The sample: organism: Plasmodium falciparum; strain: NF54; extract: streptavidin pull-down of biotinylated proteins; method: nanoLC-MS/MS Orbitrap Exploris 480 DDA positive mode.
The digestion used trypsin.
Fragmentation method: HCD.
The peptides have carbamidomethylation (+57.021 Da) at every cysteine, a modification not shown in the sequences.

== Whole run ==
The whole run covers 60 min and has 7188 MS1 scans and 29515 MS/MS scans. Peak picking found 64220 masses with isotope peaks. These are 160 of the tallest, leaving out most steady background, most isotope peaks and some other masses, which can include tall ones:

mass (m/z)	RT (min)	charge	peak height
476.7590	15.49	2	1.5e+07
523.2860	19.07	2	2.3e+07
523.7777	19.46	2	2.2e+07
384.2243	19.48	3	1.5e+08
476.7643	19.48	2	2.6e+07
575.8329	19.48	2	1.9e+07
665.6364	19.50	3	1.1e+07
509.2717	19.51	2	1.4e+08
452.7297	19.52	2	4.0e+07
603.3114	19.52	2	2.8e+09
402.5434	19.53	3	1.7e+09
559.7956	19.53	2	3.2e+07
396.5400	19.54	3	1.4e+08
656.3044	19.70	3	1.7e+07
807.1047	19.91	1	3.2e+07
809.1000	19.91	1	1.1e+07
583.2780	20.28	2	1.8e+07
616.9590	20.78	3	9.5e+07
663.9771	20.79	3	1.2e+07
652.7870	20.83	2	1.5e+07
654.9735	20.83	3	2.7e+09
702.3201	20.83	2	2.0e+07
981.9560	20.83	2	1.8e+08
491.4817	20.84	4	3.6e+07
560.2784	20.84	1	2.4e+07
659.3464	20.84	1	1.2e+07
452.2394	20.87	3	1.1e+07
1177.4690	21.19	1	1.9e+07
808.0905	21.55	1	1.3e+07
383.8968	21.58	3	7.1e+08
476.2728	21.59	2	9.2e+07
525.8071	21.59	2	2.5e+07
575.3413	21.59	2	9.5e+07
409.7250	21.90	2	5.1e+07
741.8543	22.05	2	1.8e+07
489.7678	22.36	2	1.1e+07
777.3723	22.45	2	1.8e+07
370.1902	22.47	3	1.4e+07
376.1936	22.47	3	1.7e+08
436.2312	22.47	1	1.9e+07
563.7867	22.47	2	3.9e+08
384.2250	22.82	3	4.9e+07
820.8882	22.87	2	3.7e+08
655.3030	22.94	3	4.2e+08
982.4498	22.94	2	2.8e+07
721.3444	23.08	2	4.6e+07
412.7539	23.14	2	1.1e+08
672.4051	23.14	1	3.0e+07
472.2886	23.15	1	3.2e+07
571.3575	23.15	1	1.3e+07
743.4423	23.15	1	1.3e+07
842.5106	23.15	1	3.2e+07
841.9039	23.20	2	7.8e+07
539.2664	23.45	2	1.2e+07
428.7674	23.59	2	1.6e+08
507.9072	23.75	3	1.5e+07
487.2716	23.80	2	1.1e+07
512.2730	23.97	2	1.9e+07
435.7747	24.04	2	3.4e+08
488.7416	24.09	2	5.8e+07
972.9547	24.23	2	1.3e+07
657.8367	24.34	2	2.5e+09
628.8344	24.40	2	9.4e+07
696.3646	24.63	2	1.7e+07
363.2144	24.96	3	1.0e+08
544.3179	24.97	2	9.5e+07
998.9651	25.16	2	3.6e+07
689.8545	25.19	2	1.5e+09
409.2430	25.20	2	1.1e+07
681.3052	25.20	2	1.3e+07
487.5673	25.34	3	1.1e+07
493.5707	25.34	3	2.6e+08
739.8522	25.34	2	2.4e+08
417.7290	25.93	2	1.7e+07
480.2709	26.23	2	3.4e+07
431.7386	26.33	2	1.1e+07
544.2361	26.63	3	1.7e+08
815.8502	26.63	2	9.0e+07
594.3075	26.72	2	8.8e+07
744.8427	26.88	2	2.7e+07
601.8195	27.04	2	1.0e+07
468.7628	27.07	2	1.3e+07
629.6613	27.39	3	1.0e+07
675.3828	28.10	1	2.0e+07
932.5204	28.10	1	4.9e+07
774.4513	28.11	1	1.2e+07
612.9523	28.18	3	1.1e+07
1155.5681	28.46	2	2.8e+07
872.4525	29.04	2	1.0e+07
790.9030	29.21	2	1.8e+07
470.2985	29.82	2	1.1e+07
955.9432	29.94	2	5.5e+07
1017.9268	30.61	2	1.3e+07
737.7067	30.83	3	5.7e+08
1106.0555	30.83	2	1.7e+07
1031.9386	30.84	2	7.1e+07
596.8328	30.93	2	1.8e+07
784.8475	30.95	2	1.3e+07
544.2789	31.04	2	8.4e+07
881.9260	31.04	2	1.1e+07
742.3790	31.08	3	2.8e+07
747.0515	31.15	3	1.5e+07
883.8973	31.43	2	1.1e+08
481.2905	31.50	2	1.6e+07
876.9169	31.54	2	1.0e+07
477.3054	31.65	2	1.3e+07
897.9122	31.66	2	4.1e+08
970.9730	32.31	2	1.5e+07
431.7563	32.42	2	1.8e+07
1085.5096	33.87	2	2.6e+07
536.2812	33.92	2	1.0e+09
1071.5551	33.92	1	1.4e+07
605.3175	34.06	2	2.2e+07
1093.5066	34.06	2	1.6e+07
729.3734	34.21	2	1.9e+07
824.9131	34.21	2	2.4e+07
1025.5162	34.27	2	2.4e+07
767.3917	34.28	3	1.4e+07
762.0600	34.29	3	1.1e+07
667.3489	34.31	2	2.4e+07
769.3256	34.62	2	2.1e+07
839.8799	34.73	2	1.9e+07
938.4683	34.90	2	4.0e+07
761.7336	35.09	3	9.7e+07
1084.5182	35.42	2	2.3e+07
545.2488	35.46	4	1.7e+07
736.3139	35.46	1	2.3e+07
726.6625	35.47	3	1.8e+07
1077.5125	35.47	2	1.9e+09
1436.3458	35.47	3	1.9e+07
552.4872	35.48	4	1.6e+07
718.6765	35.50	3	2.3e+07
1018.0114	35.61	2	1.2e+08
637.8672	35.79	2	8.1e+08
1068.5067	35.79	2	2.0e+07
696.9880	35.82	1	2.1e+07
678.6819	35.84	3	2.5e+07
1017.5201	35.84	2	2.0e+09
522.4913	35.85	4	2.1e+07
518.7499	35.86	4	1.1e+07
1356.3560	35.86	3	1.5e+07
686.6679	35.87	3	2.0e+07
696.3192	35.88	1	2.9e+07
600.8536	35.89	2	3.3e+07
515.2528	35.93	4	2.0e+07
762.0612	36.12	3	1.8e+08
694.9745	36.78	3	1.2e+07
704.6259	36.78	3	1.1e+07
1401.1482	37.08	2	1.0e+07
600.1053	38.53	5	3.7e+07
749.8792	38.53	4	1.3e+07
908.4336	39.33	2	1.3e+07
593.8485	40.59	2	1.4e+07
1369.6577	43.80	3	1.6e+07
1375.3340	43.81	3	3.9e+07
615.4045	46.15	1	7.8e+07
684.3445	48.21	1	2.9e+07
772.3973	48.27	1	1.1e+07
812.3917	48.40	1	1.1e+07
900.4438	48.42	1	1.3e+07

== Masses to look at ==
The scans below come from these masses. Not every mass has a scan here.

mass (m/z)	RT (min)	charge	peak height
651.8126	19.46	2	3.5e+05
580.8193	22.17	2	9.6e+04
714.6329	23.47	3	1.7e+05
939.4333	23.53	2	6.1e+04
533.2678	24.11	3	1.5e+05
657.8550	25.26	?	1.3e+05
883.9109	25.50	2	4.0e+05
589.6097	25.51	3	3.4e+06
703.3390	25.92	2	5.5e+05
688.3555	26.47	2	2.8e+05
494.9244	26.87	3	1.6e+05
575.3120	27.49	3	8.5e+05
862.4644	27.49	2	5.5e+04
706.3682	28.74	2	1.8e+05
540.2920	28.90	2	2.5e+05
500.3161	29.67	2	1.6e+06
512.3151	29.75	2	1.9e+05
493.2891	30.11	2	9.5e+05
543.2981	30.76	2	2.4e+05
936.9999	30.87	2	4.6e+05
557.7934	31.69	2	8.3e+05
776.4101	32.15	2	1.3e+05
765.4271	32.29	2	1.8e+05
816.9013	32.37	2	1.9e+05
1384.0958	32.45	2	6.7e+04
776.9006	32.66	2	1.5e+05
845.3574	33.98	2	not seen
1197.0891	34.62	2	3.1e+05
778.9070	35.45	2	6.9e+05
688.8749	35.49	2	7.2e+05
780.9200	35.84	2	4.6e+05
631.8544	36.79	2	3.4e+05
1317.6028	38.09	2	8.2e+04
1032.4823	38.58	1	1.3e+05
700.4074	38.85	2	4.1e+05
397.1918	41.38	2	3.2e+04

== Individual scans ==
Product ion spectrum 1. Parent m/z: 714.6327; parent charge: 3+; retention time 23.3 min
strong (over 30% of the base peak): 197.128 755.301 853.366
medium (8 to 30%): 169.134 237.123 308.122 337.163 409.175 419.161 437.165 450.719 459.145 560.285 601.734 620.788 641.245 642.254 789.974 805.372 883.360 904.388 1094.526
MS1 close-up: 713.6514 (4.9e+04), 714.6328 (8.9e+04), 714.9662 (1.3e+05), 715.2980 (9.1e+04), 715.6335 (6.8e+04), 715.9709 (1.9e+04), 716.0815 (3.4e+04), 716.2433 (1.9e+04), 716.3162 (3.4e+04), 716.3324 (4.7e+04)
Assignment: no confident match

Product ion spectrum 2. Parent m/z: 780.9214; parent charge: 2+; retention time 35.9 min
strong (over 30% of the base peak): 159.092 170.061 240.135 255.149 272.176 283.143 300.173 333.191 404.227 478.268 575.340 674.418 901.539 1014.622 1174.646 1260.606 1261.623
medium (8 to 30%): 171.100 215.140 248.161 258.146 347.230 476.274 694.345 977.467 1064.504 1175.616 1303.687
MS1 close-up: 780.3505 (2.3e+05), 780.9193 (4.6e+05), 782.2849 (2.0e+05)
Assignment: GSIECLNLVVEVTK (confidence 99%)
Fragment annotation: b3-H2O+ 240.135, y2+ 248.161, b3+ 258.146, y3+ 347.230, y4+ 476.274, y5+ 575.340, y6+ 674.418, y8+ 901.539, y9+ 1014.622, y10+ 1174.646, y11+ 1303.687

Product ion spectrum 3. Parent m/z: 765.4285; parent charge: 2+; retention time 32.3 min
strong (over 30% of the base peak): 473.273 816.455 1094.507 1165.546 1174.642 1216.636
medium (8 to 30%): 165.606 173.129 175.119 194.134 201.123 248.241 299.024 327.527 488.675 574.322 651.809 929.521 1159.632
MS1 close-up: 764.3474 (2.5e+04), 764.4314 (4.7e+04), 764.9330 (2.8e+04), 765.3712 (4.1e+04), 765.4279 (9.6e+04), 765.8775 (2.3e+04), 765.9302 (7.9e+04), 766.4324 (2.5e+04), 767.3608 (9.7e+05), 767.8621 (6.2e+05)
Assignment: LSLGTELEITPQTK (confidence 99%)
Fragment annotation: a2+ 173.129, b2+ 201.123, y4+ 473.273, y5+ 574.322, y7+ 816.455, y8+ 929.521, y10+ 1159.632, y11+ 1216.636

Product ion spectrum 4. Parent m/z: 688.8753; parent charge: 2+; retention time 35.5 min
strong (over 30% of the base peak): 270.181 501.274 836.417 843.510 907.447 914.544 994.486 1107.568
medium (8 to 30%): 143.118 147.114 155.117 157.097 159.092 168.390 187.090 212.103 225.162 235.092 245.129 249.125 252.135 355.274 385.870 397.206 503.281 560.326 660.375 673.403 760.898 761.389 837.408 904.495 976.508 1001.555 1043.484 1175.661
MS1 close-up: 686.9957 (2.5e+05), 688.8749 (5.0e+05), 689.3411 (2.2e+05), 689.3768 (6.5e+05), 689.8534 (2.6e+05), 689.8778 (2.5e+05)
Assignment: VGILSAFGEENLK (confidence 99%)
Fragment annotation: y1+ 147.114, b2+ 157.097, b3+ 270.181, y4+ 503.281, y7+ 836.417, y8+ 907.447, y9+ 994.486, y10+ 1107.568

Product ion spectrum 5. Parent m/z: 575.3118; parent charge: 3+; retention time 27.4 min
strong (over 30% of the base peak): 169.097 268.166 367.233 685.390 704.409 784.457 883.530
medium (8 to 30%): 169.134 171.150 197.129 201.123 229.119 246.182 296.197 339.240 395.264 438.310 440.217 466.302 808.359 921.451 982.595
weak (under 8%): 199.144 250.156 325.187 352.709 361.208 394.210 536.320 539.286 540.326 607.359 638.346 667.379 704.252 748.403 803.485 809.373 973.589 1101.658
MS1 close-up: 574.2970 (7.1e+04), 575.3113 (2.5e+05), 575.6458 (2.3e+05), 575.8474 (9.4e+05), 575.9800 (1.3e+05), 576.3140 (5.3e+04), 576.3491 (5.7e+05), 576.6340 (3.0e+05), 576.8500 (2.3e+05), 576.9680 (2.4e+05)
Assignment: VEAADHQGIVPAVYVR (confidence 99%)
Fragment annotation: a2+ 201.123, b2+ 229.119, y6++ 352.709, y4+ 536.320, y5+ 607.359, y6+ 704.409, y14++ 748.403, y7+ 803.485, b8+ 808.359, b9+ 921.451, y9+ 973.589, y10+ 1101.658

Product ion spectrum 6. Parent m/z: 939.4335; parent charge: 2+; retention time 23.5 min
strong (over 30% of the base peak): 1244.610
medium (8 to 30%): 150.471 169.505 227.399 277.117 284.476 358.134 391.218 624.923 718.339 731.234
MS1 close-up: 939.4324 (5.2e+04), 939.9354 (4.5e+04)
Assignment: FENNEPTTNIDEEGIR (confidence 60%); another sequence or form (confidence 40%)
Fragment annotation: b2+ 277.117, ENN internal 358.134, y6+ 718.339, y11+ 1244.610

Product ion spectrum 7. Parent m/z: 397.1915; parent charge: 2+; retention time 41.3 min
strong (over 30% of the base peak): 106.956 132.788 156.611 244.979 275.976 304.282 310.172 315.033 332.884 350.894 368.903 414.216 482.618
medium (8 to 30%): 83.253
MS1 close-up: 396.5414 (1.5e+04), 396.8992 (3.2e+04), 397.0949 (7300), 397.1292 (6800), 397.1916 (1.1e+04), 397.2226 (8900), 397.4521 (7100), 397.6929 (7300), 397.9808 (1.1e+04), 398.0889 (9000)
Assignment: no peptide assigned

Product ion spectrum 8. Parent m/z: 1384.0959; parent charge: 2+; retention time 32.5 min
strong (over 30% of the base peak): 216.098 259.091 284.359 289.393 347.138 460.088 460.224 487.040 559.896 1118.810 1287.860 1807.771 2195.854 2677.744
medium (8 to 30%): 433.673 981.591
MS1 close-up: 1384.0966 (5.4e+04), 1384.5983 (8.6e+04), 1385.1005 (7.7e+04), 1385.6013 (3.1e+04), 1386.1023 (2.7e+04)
Assignment: SQMILEEEPEENFEEDADEELNK (confidence 60%); another sequence or form (confidence 40%)
Fragment annotation: b2+ 216.098, EE internal 259.091, b3+ 347.138, b4+ 460.224, y15+ 1807.771

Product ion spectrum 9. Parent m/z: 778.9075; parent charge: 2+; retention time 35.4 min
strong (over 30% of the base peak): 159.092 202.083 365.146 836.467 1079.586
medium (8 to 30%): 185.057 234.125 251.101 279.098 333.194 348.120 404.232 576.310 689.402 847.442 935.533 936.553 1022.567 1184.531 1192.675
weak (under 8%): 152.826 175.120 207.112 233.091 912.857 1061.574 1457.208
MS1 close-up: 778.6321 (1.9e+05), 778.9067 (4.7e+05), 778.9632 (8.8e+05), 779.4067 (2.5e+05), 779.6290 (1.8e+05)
Assignment: SNYLGSVFLSSNIR (confidence 99%)
Fragment annotation: y1+ 175.120, b2-NH3+ 185.057, b2+ 202.083, b3-NH3+ 348.120, b3+ 365.146, y5+ 576.310, y6+ 689.402, y7+ 836.467, y8+ 935.533, y9+ 1022.567, y10-H2O+ 1061.574, y10+ 1079.586, y11+ 1192.675

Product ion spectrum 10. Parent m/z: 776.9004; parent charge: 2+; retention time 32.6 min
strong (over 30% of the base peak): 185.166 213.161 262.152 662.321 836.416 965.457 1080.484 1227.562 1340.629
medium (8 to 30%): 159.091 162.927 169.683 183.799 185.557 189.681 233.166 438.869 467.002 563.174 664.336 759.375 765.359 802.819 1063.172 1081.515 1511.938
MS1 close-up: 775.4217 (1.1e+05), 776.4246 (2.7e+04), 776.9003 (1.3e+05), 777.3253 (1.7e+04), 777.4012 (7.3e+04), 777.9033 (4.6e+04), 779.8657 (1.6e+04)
Assignment: IVIFDEATSSLDSR (confidence 99%)
Fragment annotation: a2+ 185.166, b2+ 213.161, y2+ 262.152, y6+ 664.336, y8+ 836.416, y9+ 965.457, y10+ 1080.484, y11+ 1227.562, y12+ 1340.629

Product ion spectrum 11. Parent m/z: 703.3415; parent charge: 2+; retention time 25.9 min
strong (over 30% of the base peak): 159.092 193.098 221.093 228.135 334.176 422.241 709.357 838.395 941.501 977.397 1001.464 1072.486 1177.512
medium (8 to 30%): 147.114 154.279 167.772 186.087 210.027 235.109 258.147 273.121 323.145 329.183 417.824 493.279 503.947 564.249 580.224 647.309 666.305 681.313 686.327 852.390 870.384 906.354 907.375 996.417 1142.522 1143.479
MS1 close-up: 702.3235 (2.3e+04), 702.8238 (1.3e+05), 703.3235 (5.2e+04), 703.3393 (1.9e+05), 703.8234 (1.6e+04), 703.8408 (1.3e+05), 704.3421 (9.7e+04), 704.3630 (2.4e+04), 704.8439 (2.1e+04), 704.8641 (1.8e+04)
Assignment: GYIAYESEAFQK (confidence 99%)
Fragment annotation: y1+ 147.114, a2+ 193.098, b2+ 221.093, AY internal 235.109, y2-NH3+ 258.147, b3+ 334.176, y3+ 422.241, y4+ 493.279, y11-NH3++ 666.305, y6+ 709.357, y7+ 838.395, y8+ 1001.464, y9+ 1072.486

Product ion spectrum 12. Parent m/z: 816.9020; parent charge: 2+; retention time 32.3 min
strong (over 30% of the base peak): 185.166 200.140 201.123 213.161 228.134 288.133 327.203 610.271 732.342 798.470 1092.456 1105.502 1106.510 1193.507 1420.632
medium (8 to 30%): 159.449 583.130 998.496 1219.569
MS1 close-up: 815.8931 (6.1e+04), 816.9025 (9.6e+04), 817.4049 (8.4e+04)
Assignment: VLNITDMNSTSFYK (confidence 90%)
Fragment annotation: a2+ 185.166, LN-CO internal 200.140, b2+ 213.161, LN internal 228.134, b3+ 327.203, y6+ 732.342, y9+ 1092.456, y10+ 1193.507, y12+ 1420.632

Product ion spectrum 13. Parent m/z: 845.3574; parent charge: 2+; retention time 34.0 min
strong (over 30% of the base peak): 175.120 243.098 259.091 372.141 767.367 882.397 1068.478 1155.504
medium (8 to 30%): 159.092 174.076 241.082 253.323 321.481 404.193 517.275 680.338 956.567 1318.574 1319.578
Assignment: [Acetyl]-AEEYSWDSYLNDR (confidence 99%)
Fragment annotation: W immonium 159.092, y1+ 175.120, EE-H2O internal 241.082, b2+ 243.098, EE internal 259.091, b3+ 372.141, y3+ 404.193, y4+ 517.275, y5+ 680.338, y6+ 767.367, y7+ 882.397, y8+ 1068.478, y9+ 1155.504, y10+ 1318.574, y10+ isotope 1319.578

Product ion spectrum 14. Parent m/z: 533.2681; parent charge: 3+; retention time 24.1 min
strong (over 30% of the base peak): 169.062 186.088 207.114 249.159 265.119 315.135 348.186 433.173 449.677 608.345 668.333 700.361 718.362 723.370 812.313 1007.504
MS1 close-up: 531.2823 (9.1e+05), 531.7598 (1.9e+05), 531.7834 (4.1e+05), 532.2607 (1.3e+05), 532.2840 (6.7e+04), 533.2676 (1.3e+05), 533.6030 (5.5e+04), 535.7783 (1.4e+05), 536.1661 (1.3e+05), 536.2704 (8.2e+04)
Assignment: ANEYIANVDGEFKK (confidence 90%)
Fragment annotation: b2-NH3+ 169.062, b2+ 186.088, b3+ 315.135, y5+ 608.345, y6+ 723.370, y9+ 1007.504

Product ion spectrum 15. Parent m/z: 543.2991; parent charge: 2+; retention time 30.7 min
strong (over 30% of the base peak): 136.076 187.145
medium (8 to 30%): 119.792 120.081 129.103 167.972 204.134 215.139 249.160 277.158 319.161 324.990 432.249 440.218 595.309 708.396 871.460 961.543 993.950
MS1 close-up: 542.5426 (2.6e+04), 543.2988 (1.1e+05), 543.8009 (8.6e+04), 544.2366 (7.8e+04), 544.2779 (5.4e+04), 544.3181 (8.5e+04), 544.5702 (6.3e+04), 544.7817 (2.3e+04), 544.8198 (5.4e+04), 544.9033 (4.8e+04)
Assignment: TLYLYIN[Deamidated]GK (confidence 99%)
Fragment annotation: y1-H2O+ 129.103, Y immonium 136.076, a2+ 187.145, y2+ 204.134, b2+ 215.139, LY-CO internal 249.160, LY internal 277.158, y3+ 319.161, y4+ 432.249, YLY internal 440.218, y5+ 595.309, y6+ 708.396, y7+ 871.460

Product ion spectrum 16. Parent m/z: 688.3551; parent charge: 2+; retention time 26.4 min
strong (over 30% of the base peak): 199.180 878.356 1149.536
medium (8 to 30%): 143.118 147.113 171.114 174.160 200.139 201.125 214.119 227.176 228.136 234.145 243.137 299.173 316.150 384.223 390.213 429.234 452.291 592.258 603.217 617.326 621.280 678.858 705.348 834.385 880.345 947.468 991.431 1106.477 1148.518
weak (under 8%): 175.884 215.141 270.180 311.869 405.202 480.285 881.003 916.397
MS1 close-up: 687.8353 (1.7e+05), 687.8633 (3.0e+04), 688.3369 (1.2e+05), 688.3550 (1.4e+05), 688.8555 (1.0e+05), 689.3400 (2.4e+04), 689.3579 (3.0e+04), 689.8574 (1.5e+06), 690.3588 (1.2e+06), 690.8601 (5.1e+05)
Assignment: ILSDIELNEN[Deamidated]SK (confidence 65%); ILSDIELN[Deamidated]ENSK (confidence 35%)
Too few site-determining ions to place the modification firmly.
Fragment annotation under the best match: y1+ 147.113, a2+ 199.180, b2+ 227.176, y2+ 234.145, LSD internal 316.150, b4+ 429.234, y5+ 592.258, y6+ 705.348, y7+ 834.385, y8+ 947.468, y10+ 1149.536

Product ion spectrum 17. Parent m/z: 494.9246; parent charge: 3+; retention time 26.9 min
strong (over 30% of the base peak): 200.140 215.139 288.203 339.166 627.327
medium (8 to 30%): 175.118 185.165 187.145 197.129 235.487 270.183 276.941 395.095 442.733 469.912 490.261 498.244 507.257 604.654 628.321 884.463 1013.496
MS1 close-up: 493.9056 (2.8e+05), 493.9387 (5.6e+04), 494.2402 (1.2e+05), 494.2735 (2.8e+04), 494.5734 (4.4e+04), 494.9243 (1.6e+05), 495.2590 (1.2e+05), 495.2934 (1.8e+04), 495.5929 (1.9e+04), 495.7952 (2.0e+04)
Assignment: ELNIEGSIHSDLR (confidence 99%)
Fragment annotation: y1+ 175.118, a2+ 215.139, y2+ 288.203, b3-H2O+ 339.166, y8++ 442.733, y4+ 490.261, y9-H2O++ 498.244, y9++ 507.257, y5+ 627.327, y8+ 884.463, y9+ 1013.496

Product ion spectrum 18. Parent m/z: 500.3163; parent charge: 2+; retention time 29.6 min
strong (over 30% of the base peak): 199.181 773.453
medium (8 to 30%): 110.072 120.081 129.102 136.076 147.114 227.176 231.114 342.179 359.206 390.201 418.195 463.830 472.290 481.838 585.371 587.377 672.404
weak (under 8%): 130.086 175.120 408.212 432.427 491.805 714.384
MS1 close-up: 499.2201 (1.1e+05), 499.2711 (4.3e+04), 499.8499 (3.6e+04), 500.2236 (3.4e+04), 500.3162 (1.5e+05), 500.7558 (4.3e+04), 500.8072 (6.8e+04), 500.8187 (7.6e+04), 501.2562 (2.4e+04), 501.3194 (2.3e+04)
Assignment: IITSILPSR (confidence 99%)
Fragment annotation: y1+ 175.120, a2+ 199.181, b2+ 227.176, y3-NH3+ 342.179, y3+ 359.206, y4+ 472.290, precursor-NH3++ 491.805, y5+ 585.371, y6+ 672.404, y7+ 773.453

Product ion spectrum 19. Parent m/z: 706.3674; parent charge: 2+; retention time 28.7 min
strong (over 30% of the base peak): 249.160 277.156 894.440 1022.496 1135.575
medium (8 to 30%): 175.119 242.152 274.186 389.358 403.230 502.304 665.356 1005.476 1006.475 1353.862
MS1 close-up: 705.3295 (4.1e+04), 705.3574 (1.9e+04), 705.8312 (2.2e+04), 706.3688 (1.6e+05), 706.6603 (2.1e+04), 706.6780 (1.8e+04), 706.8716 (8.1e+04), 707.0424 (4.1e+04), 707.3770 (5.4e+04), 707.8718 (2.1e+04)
Assignment: YILQNDYVEVR (confidence 99%)
Fragment annotation: y1+ 175.119, LQ internal 242.152, a2+ 249.160, y2+ 274.186, b2+ 277.156, y3+ 403.230, y4+ 502.304, y5+ 665.356, y7+ 894.440, y8-NH3+ 1005.476, y8-NH3+ isotope 1006.475, y8+ 1022.496, y9+ 1135.575

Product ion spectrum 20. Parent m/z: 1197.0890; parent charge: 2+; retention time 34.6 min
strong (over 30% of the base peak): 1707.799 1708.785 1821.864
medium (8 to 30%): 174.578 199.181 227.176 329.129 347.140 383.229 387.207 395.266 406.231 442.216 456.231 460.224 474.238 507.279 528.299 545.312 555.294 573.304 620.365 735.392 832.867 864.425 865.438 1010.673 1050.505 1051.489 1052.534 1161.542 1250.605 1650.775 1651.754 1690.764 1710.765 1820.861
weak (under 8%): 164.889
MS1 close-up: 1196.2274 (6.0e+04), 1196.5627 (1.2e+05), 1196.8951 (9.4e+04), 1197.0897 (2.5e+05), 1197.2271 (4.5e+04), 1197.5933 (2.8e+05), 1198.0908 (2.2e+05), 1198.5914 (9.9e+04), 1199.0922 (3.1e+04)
Assignment: LLCSVIGGTDQAQWEDITGTTK (confidence 99%)
Fragment annotation: a2+ 199.181, b2+ 227.176, CSV-H2O internal 329.129, CSV internal 347.140, b3+ 387.207, y4+ 406.231, b4-H2O+ 456.231, LCSV internal 460.224, b4+ 474.238, y5+ 507.279, a5+ 545.312, b5-H2O+ 555.294, b5+ 573.304, y6+ 620.365, y7+ 735.392, y8+ 864.425, y9+ 1050.505, y10-NH3+ 1161.542, y15+ 1650.775, y16-NH3+ 1690.764, y16+ 1707.799, y17+ 1820.861

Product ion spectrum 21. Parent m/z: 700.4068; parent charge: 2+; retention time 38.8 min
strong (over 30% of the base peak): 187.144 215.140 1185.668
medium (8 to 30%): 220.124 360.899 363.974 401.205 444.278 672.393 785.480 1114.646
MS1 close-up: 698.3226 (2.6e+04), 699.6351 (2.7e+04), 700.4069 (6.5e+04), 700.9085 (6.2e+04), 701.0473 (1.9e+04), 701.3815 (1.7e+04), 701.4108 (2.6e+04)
Assignment: TLADLTLLDSPIK (confidence 99%)
Fragment annotation: a2+ 187.144, b2+ 215.140, b4+ 401.205, y4+ 444.278, y6+ 672.393, y7+ 785.480, y10+ 1114.646, y11+ 1185.668

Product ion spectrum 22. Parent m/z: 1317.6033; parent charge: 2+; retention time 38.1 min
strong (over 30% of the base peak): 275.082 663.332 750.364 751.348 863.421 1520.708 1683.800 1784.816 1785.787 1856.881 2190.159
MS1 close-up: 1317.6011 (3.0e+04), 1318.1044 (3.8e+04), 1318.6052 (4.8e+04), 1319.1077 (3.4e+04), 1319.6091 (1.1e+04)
Assignment: GCGIVEYATYEEAQEAISSLNDSK (confidence 90%)
Fragment annotation: b3+ 275.082, y6+ 663.332, y7+ 750.364, y14+ 1520.708, y16+ 1784.816

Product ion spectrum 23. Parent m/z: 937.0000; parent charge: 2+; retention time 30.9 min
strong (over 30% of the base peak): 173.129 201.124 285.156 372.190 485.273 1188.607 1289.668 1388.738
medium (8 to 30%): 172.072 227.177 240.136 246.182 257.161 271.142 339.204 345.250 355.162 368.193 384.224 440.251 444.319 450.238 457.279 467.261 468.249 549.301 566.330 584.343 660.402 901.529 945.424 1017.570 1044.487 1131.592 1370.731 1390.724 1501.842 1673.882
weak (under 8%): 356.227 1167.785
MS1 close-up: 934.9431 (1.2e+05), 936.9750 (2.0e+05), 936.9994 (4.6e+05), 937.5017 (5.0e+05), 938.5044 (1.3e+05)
Assignment: TVGNIVTGDDLQTDVVVK (confidence 99%)
Fragment annotation: GN internal 172.072, a2+ 173.129, b2+ 201.124, b3-H2O+ 240.136, y2+ 246.182, VGN internal 271.142, GNI internal 285.156, y3+ 345.250, b4-NH3+ 355.162, b4+ 372.190, VGNI internal 384.224, y4+ 444.319, a5+ 457.279, b5-H2O+ 467.261, b5-NH3+ 468.249, b5+ 485.273, b6-H2O+ 566.330, b6+ 584.343, y6+ 660.402, y8+ 901.529, y10+ 1131.592, y11+ 1188.607, y12+ 1289.668, y13-H2O+ 1370.731, y13+ 1388.738

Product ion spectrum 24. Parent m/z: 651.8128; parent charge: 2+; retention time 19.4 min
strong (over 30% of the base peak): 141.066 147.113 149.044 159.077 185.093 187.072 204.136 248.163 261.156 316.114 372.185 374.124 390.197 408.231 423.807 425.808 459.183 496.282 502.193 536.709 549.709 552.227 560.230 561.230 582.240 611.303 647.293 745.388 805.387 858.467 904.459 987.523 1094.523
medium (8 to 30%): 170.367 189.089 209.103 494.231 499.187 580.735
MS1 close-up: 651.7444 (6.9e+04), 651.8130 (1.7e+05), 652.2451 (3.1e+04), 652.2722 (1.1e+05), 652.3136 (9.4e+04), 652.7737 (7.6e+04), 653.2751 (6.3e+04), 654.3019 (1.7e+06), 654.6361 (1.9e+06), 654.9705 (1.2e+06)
Assignment: ADEELNQIENK (confidence 99%)
Fragment annotation: y1+ 147.113, a2+ 159.077, b2+ 187.072, y2+ 261.156, b3+ 316.114, y3-H2O+ 372.185, y3+ 390.197, y6+ 745.388, y7+ 858.467, y8+ 987.523

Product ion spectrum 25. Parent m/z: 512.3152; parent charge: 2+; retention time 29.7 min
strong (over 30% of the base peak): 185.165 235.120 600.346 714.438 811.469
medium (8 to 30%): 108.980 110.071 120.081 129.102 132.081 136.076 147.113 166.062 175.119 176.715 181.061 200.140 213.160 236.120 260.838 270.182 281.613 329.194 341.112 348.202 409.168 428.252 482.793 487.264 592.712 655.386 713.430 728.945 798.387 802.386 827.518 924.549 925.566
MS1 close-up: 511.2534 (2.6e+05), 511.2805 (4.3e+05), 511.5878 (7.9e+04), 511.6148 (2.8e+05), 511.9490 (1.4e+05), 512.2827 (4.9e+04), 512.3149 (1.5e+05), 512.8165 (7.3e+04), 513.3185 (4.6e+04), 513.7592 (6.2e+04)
Assignment: VLGVNLPSPK (confidence 99%)
Fragment annotation: y1-H2O+ 129.102, y1+ 147.113, a2+ 185.165, b2+ 213.160, b3+ 270.182, y4+ 428.252, y8+ 811.469, y9+ 924.549
Probable second peptide in the scan: EDNIPHIIIGTPGR (3+, m/z 511.28): y1+ 175.119, y3+ 329.194, y5+ 487.264, y6+ 600.346, y7+ 713.430

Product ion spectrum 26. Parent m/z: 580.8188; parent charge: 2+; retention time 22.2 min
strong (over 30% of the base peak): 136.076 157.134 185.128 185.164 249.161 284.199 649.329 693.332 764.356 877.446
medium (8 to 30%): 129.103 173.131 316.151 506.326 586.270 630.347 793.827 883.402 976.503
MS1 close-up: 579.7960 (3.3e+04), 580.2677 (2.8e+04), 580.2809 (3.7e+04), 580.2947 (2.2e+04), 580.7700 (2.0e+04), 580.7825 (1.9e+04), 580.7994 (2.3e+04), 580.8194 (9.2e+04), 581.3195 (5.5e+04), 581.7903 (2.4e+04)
Assignment: AIVIDAGSTGTR (confidence 90%)
Fragment annotation: a2+ 157.134, b2+ 185.128, b3+ 284.199, y7+ 649.329, y8+ 764.356, y9+ 877.446, y10+ 976.503

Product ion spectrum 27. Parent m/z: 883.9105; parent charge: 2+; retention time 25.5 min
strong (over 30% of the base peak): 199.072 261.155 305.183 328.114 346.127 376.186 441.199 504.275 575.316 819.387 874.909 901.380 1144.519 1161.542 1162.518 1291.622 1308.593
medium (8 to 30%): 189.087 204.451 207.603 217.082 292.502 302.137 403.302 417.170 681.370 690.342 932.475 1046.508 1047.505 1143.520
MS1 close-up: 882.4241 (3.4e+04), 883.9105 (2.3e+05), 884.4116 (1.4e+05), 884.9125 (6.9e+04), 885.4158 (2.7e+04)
Assignment: ESELFDNIEDAKDNK (confidence 99%)
Fragment annotation: a2+ 189.087, b2-H2O+ 199.072, b2+ 217.082, y2+ 261.155, b3-H2O+ 328.114, b3+ 346.127, y3+ 376.186, b4-H2O+ 441.199, y4+ 504.275, y5+ 575.316, y6+ 690.342, y7+ 819.387, precursor-H2O++ 874.909, y8+ 932.475, y9+ 1046.508, y9+ isotope 1047.505, y10-H2O+ 1143.520, y10-NH3+ 1144.519, y10+ 1161.542, y11+ 1308.593

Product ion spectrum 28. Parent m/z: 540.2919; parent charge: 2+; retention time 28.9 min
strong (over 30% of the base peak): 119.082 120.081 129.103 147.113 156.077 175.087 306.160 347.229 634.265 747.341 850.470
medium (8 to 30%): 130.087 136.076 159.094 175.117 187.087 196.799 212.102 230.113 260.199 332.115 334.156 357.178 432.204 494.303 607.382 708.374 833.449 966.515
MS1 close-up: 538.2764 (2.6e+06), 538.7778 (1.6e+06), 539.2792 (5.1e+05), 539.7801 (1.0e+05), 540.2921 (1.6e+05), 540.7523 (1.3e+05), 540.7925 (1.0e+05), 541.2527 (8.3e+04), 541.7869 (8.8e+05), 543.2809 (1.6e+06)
Assignment: TQNELFSLK (confidence 99%)
Fragment annotation: F immonium 120.081, y1-H2O+ 129.103, y1-NH3+ 130.087, y1+ 147.113, b2-H2O+ 212.102, b2+ 230.113, y2+ 260.199, y3+ 347.229, NEL internal 357.178, y4+ 494.303, y5+ 607.382, y7-NH3+ 833.449, y7+ 850.470

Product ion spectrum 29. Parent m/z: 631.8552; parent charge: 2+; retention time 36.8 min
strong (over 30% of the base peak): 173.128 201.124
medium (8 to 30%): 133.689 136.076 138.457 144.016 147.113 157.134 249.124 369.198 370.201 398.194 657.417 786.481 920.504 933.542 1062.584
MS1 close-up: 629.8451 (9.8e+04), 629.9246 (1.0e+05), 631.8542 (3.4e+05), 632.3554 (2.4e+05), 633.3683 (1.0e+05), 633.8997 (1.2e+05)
Assignment: SLEFENLGILK (confidence 99%)
Fragment annotation: y1+ 147.113, a2+ 173.128, b2+ 201.124, y7+ 786.481, y8+ 933.542, y9+ 1062.584

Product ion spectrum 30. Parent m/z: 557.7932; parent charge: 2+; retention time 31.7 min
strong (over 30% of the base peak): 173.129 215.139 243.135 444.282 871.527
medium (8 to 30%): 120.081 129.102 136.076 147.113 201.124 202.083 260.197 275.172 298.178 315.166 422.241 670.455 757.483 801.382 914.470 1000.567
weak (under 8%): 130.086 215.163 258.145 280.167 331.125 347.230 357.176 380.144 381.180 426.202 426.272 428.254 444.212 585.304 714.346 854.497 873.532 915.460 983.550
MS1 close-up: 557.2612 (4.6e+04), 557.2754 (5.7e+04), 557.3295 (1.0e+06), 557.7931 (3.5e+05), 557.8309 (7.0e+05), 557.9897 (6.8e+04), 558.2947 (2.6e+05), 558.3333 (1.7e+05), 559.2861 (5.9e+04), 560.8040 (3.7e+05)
Assignment: SLISEYFQK (confidence 99%)
Fragment annotation: F immonium 120.081, y1-H2O+ 129.102, y1-NH3+ 130.086, Y immonium 136.076, y1+ 147.113, a2+ 173.129, b2+ 201.124, y2-NH3+ 258.145, y2+ 275.172, SEY internal 380.144, y3+ 422.241, y4+ 585.304, y5+ 714.346, y6+ 801.382, y7+ 914.470
Probable second peptide in the scan: IENSLLPSLK (2+, m/z 557.33): b2+ 243.135, y2+ 260.197, y3+ 347.230, b3+ 357.176, b4+ 444.212, y4+ 444.282, y6+ 670.455, y7+ 757.483, y8+ 871.527, y9+ 1000.567

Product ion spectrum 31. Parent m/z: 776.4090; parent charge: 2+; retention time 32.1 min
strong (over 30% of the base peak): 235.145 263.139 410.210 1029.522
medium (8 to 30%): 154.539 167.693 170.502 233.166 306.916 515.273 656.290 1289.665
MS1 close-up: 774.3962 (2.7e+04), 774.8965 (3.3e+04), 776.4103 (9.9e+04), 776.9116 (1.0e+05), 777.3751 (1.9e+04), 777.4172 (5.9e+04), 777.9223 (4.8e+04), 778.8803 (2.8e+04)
Assignment: YVFLPSNEIDVQK (confidence 90%)
Fragment annotation: a2+ 235.145, b2+ 263.139, b3+ 410.210, y9++ 515.273, PSNEID internal 656.290, y9+ 1029.522, y11+ 1289.665

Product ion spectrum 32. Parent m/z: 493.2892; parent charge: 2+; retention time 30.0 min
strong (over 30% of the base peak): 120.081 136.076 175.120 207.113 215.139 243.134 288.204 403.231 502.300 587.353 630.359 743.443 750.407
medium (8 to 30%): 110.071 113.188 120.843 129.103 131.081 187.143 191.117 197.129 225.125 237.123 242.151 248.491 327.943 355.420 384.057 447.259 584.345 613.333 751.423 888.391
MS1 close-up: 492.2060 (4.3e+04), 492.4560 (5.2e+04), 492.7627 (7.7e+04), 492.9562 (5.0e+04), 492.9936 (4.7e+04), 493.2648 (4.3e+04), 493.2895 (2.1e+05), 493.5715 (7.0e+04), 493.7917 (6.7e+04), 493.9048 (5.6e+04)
Assignment: ELLQVDLR (confidence 99%)
Fragment annotation: y1+ 175.120, a2+ 215.139, b2-H2O+ 225.125, LQ internal 242.151, b2+ 243.134, y2+ 288.204, y3+ 403.231, y4+ 502.300, y5-NH3+ 613.333, y5+ 630.359, y6+ 743.443

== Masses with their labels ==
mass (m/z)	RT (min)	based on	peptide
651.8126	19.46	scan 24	ADEELNQIENK
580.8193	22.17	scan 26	AIVIDAGSTGTR
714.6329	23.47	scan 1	not assigned
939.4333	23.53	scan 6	FENNEPTTNIDEEGIR (uncertain)
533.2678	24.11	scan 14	ANEYIANVDGEFKK
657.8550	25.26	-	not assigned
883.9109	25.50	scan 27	ESELFDNIEDAKDNK
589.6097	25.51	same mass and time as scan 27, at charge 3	ESELFDNIEDAKDNK
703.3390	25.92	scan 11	GYIAYESEAFQK
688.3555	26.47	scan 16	ILSDIELNEN[Deamidated]SK (site uncertain)
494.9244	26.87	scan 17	ELNIEGSIHSDLR
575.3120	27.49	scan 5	VEAADHQGIVPAVYVR
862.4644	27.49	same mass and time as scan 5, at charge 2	VEAADHQGIVPAVYVR
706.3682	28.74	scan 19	YILQNDYVEVR
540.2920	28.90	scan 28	TQNELFSLK
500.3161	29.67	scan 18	IITSILPSR
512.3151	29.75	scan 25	VLGVNLPSPK
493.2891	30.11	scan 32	ELLQVDLR
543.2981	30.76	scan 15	TLYLYIN[Deamidated]GK
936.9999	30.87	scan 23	TVGNIVTGDDLQTDVVVK
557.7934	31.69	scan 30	SLISEYFQK
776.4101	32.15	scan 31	YVFLPSNEIDVQK
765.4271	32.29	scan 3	LSLGTELEITPQTK
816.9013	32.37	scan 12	VLNITDMNSTSFYK
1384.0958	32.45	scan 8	SQMILEEEPEENFEEDADEELNK (uncertain)
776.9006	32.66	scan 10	IVIFDEATSSLDSR
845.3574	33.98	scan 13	[Acetyl]-AEEYSWDSYLNDR
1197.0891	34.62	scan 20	LLCSVIGGTDQAQWEDITGTTK
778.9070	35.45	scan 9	SNYLGSVFLSSNIR
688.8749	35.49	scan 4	VGILSAFGEENLK
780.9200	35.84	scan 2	GSIECLNLVVEVTK
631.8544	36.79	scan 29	SLEFENLGILK
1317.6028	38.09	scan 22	GCGIVEYATYEEAQEAISSLNDSK
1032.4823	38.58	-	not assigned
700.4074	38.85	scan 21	TLADLTLLDSPIK
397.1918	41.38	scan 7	not assigned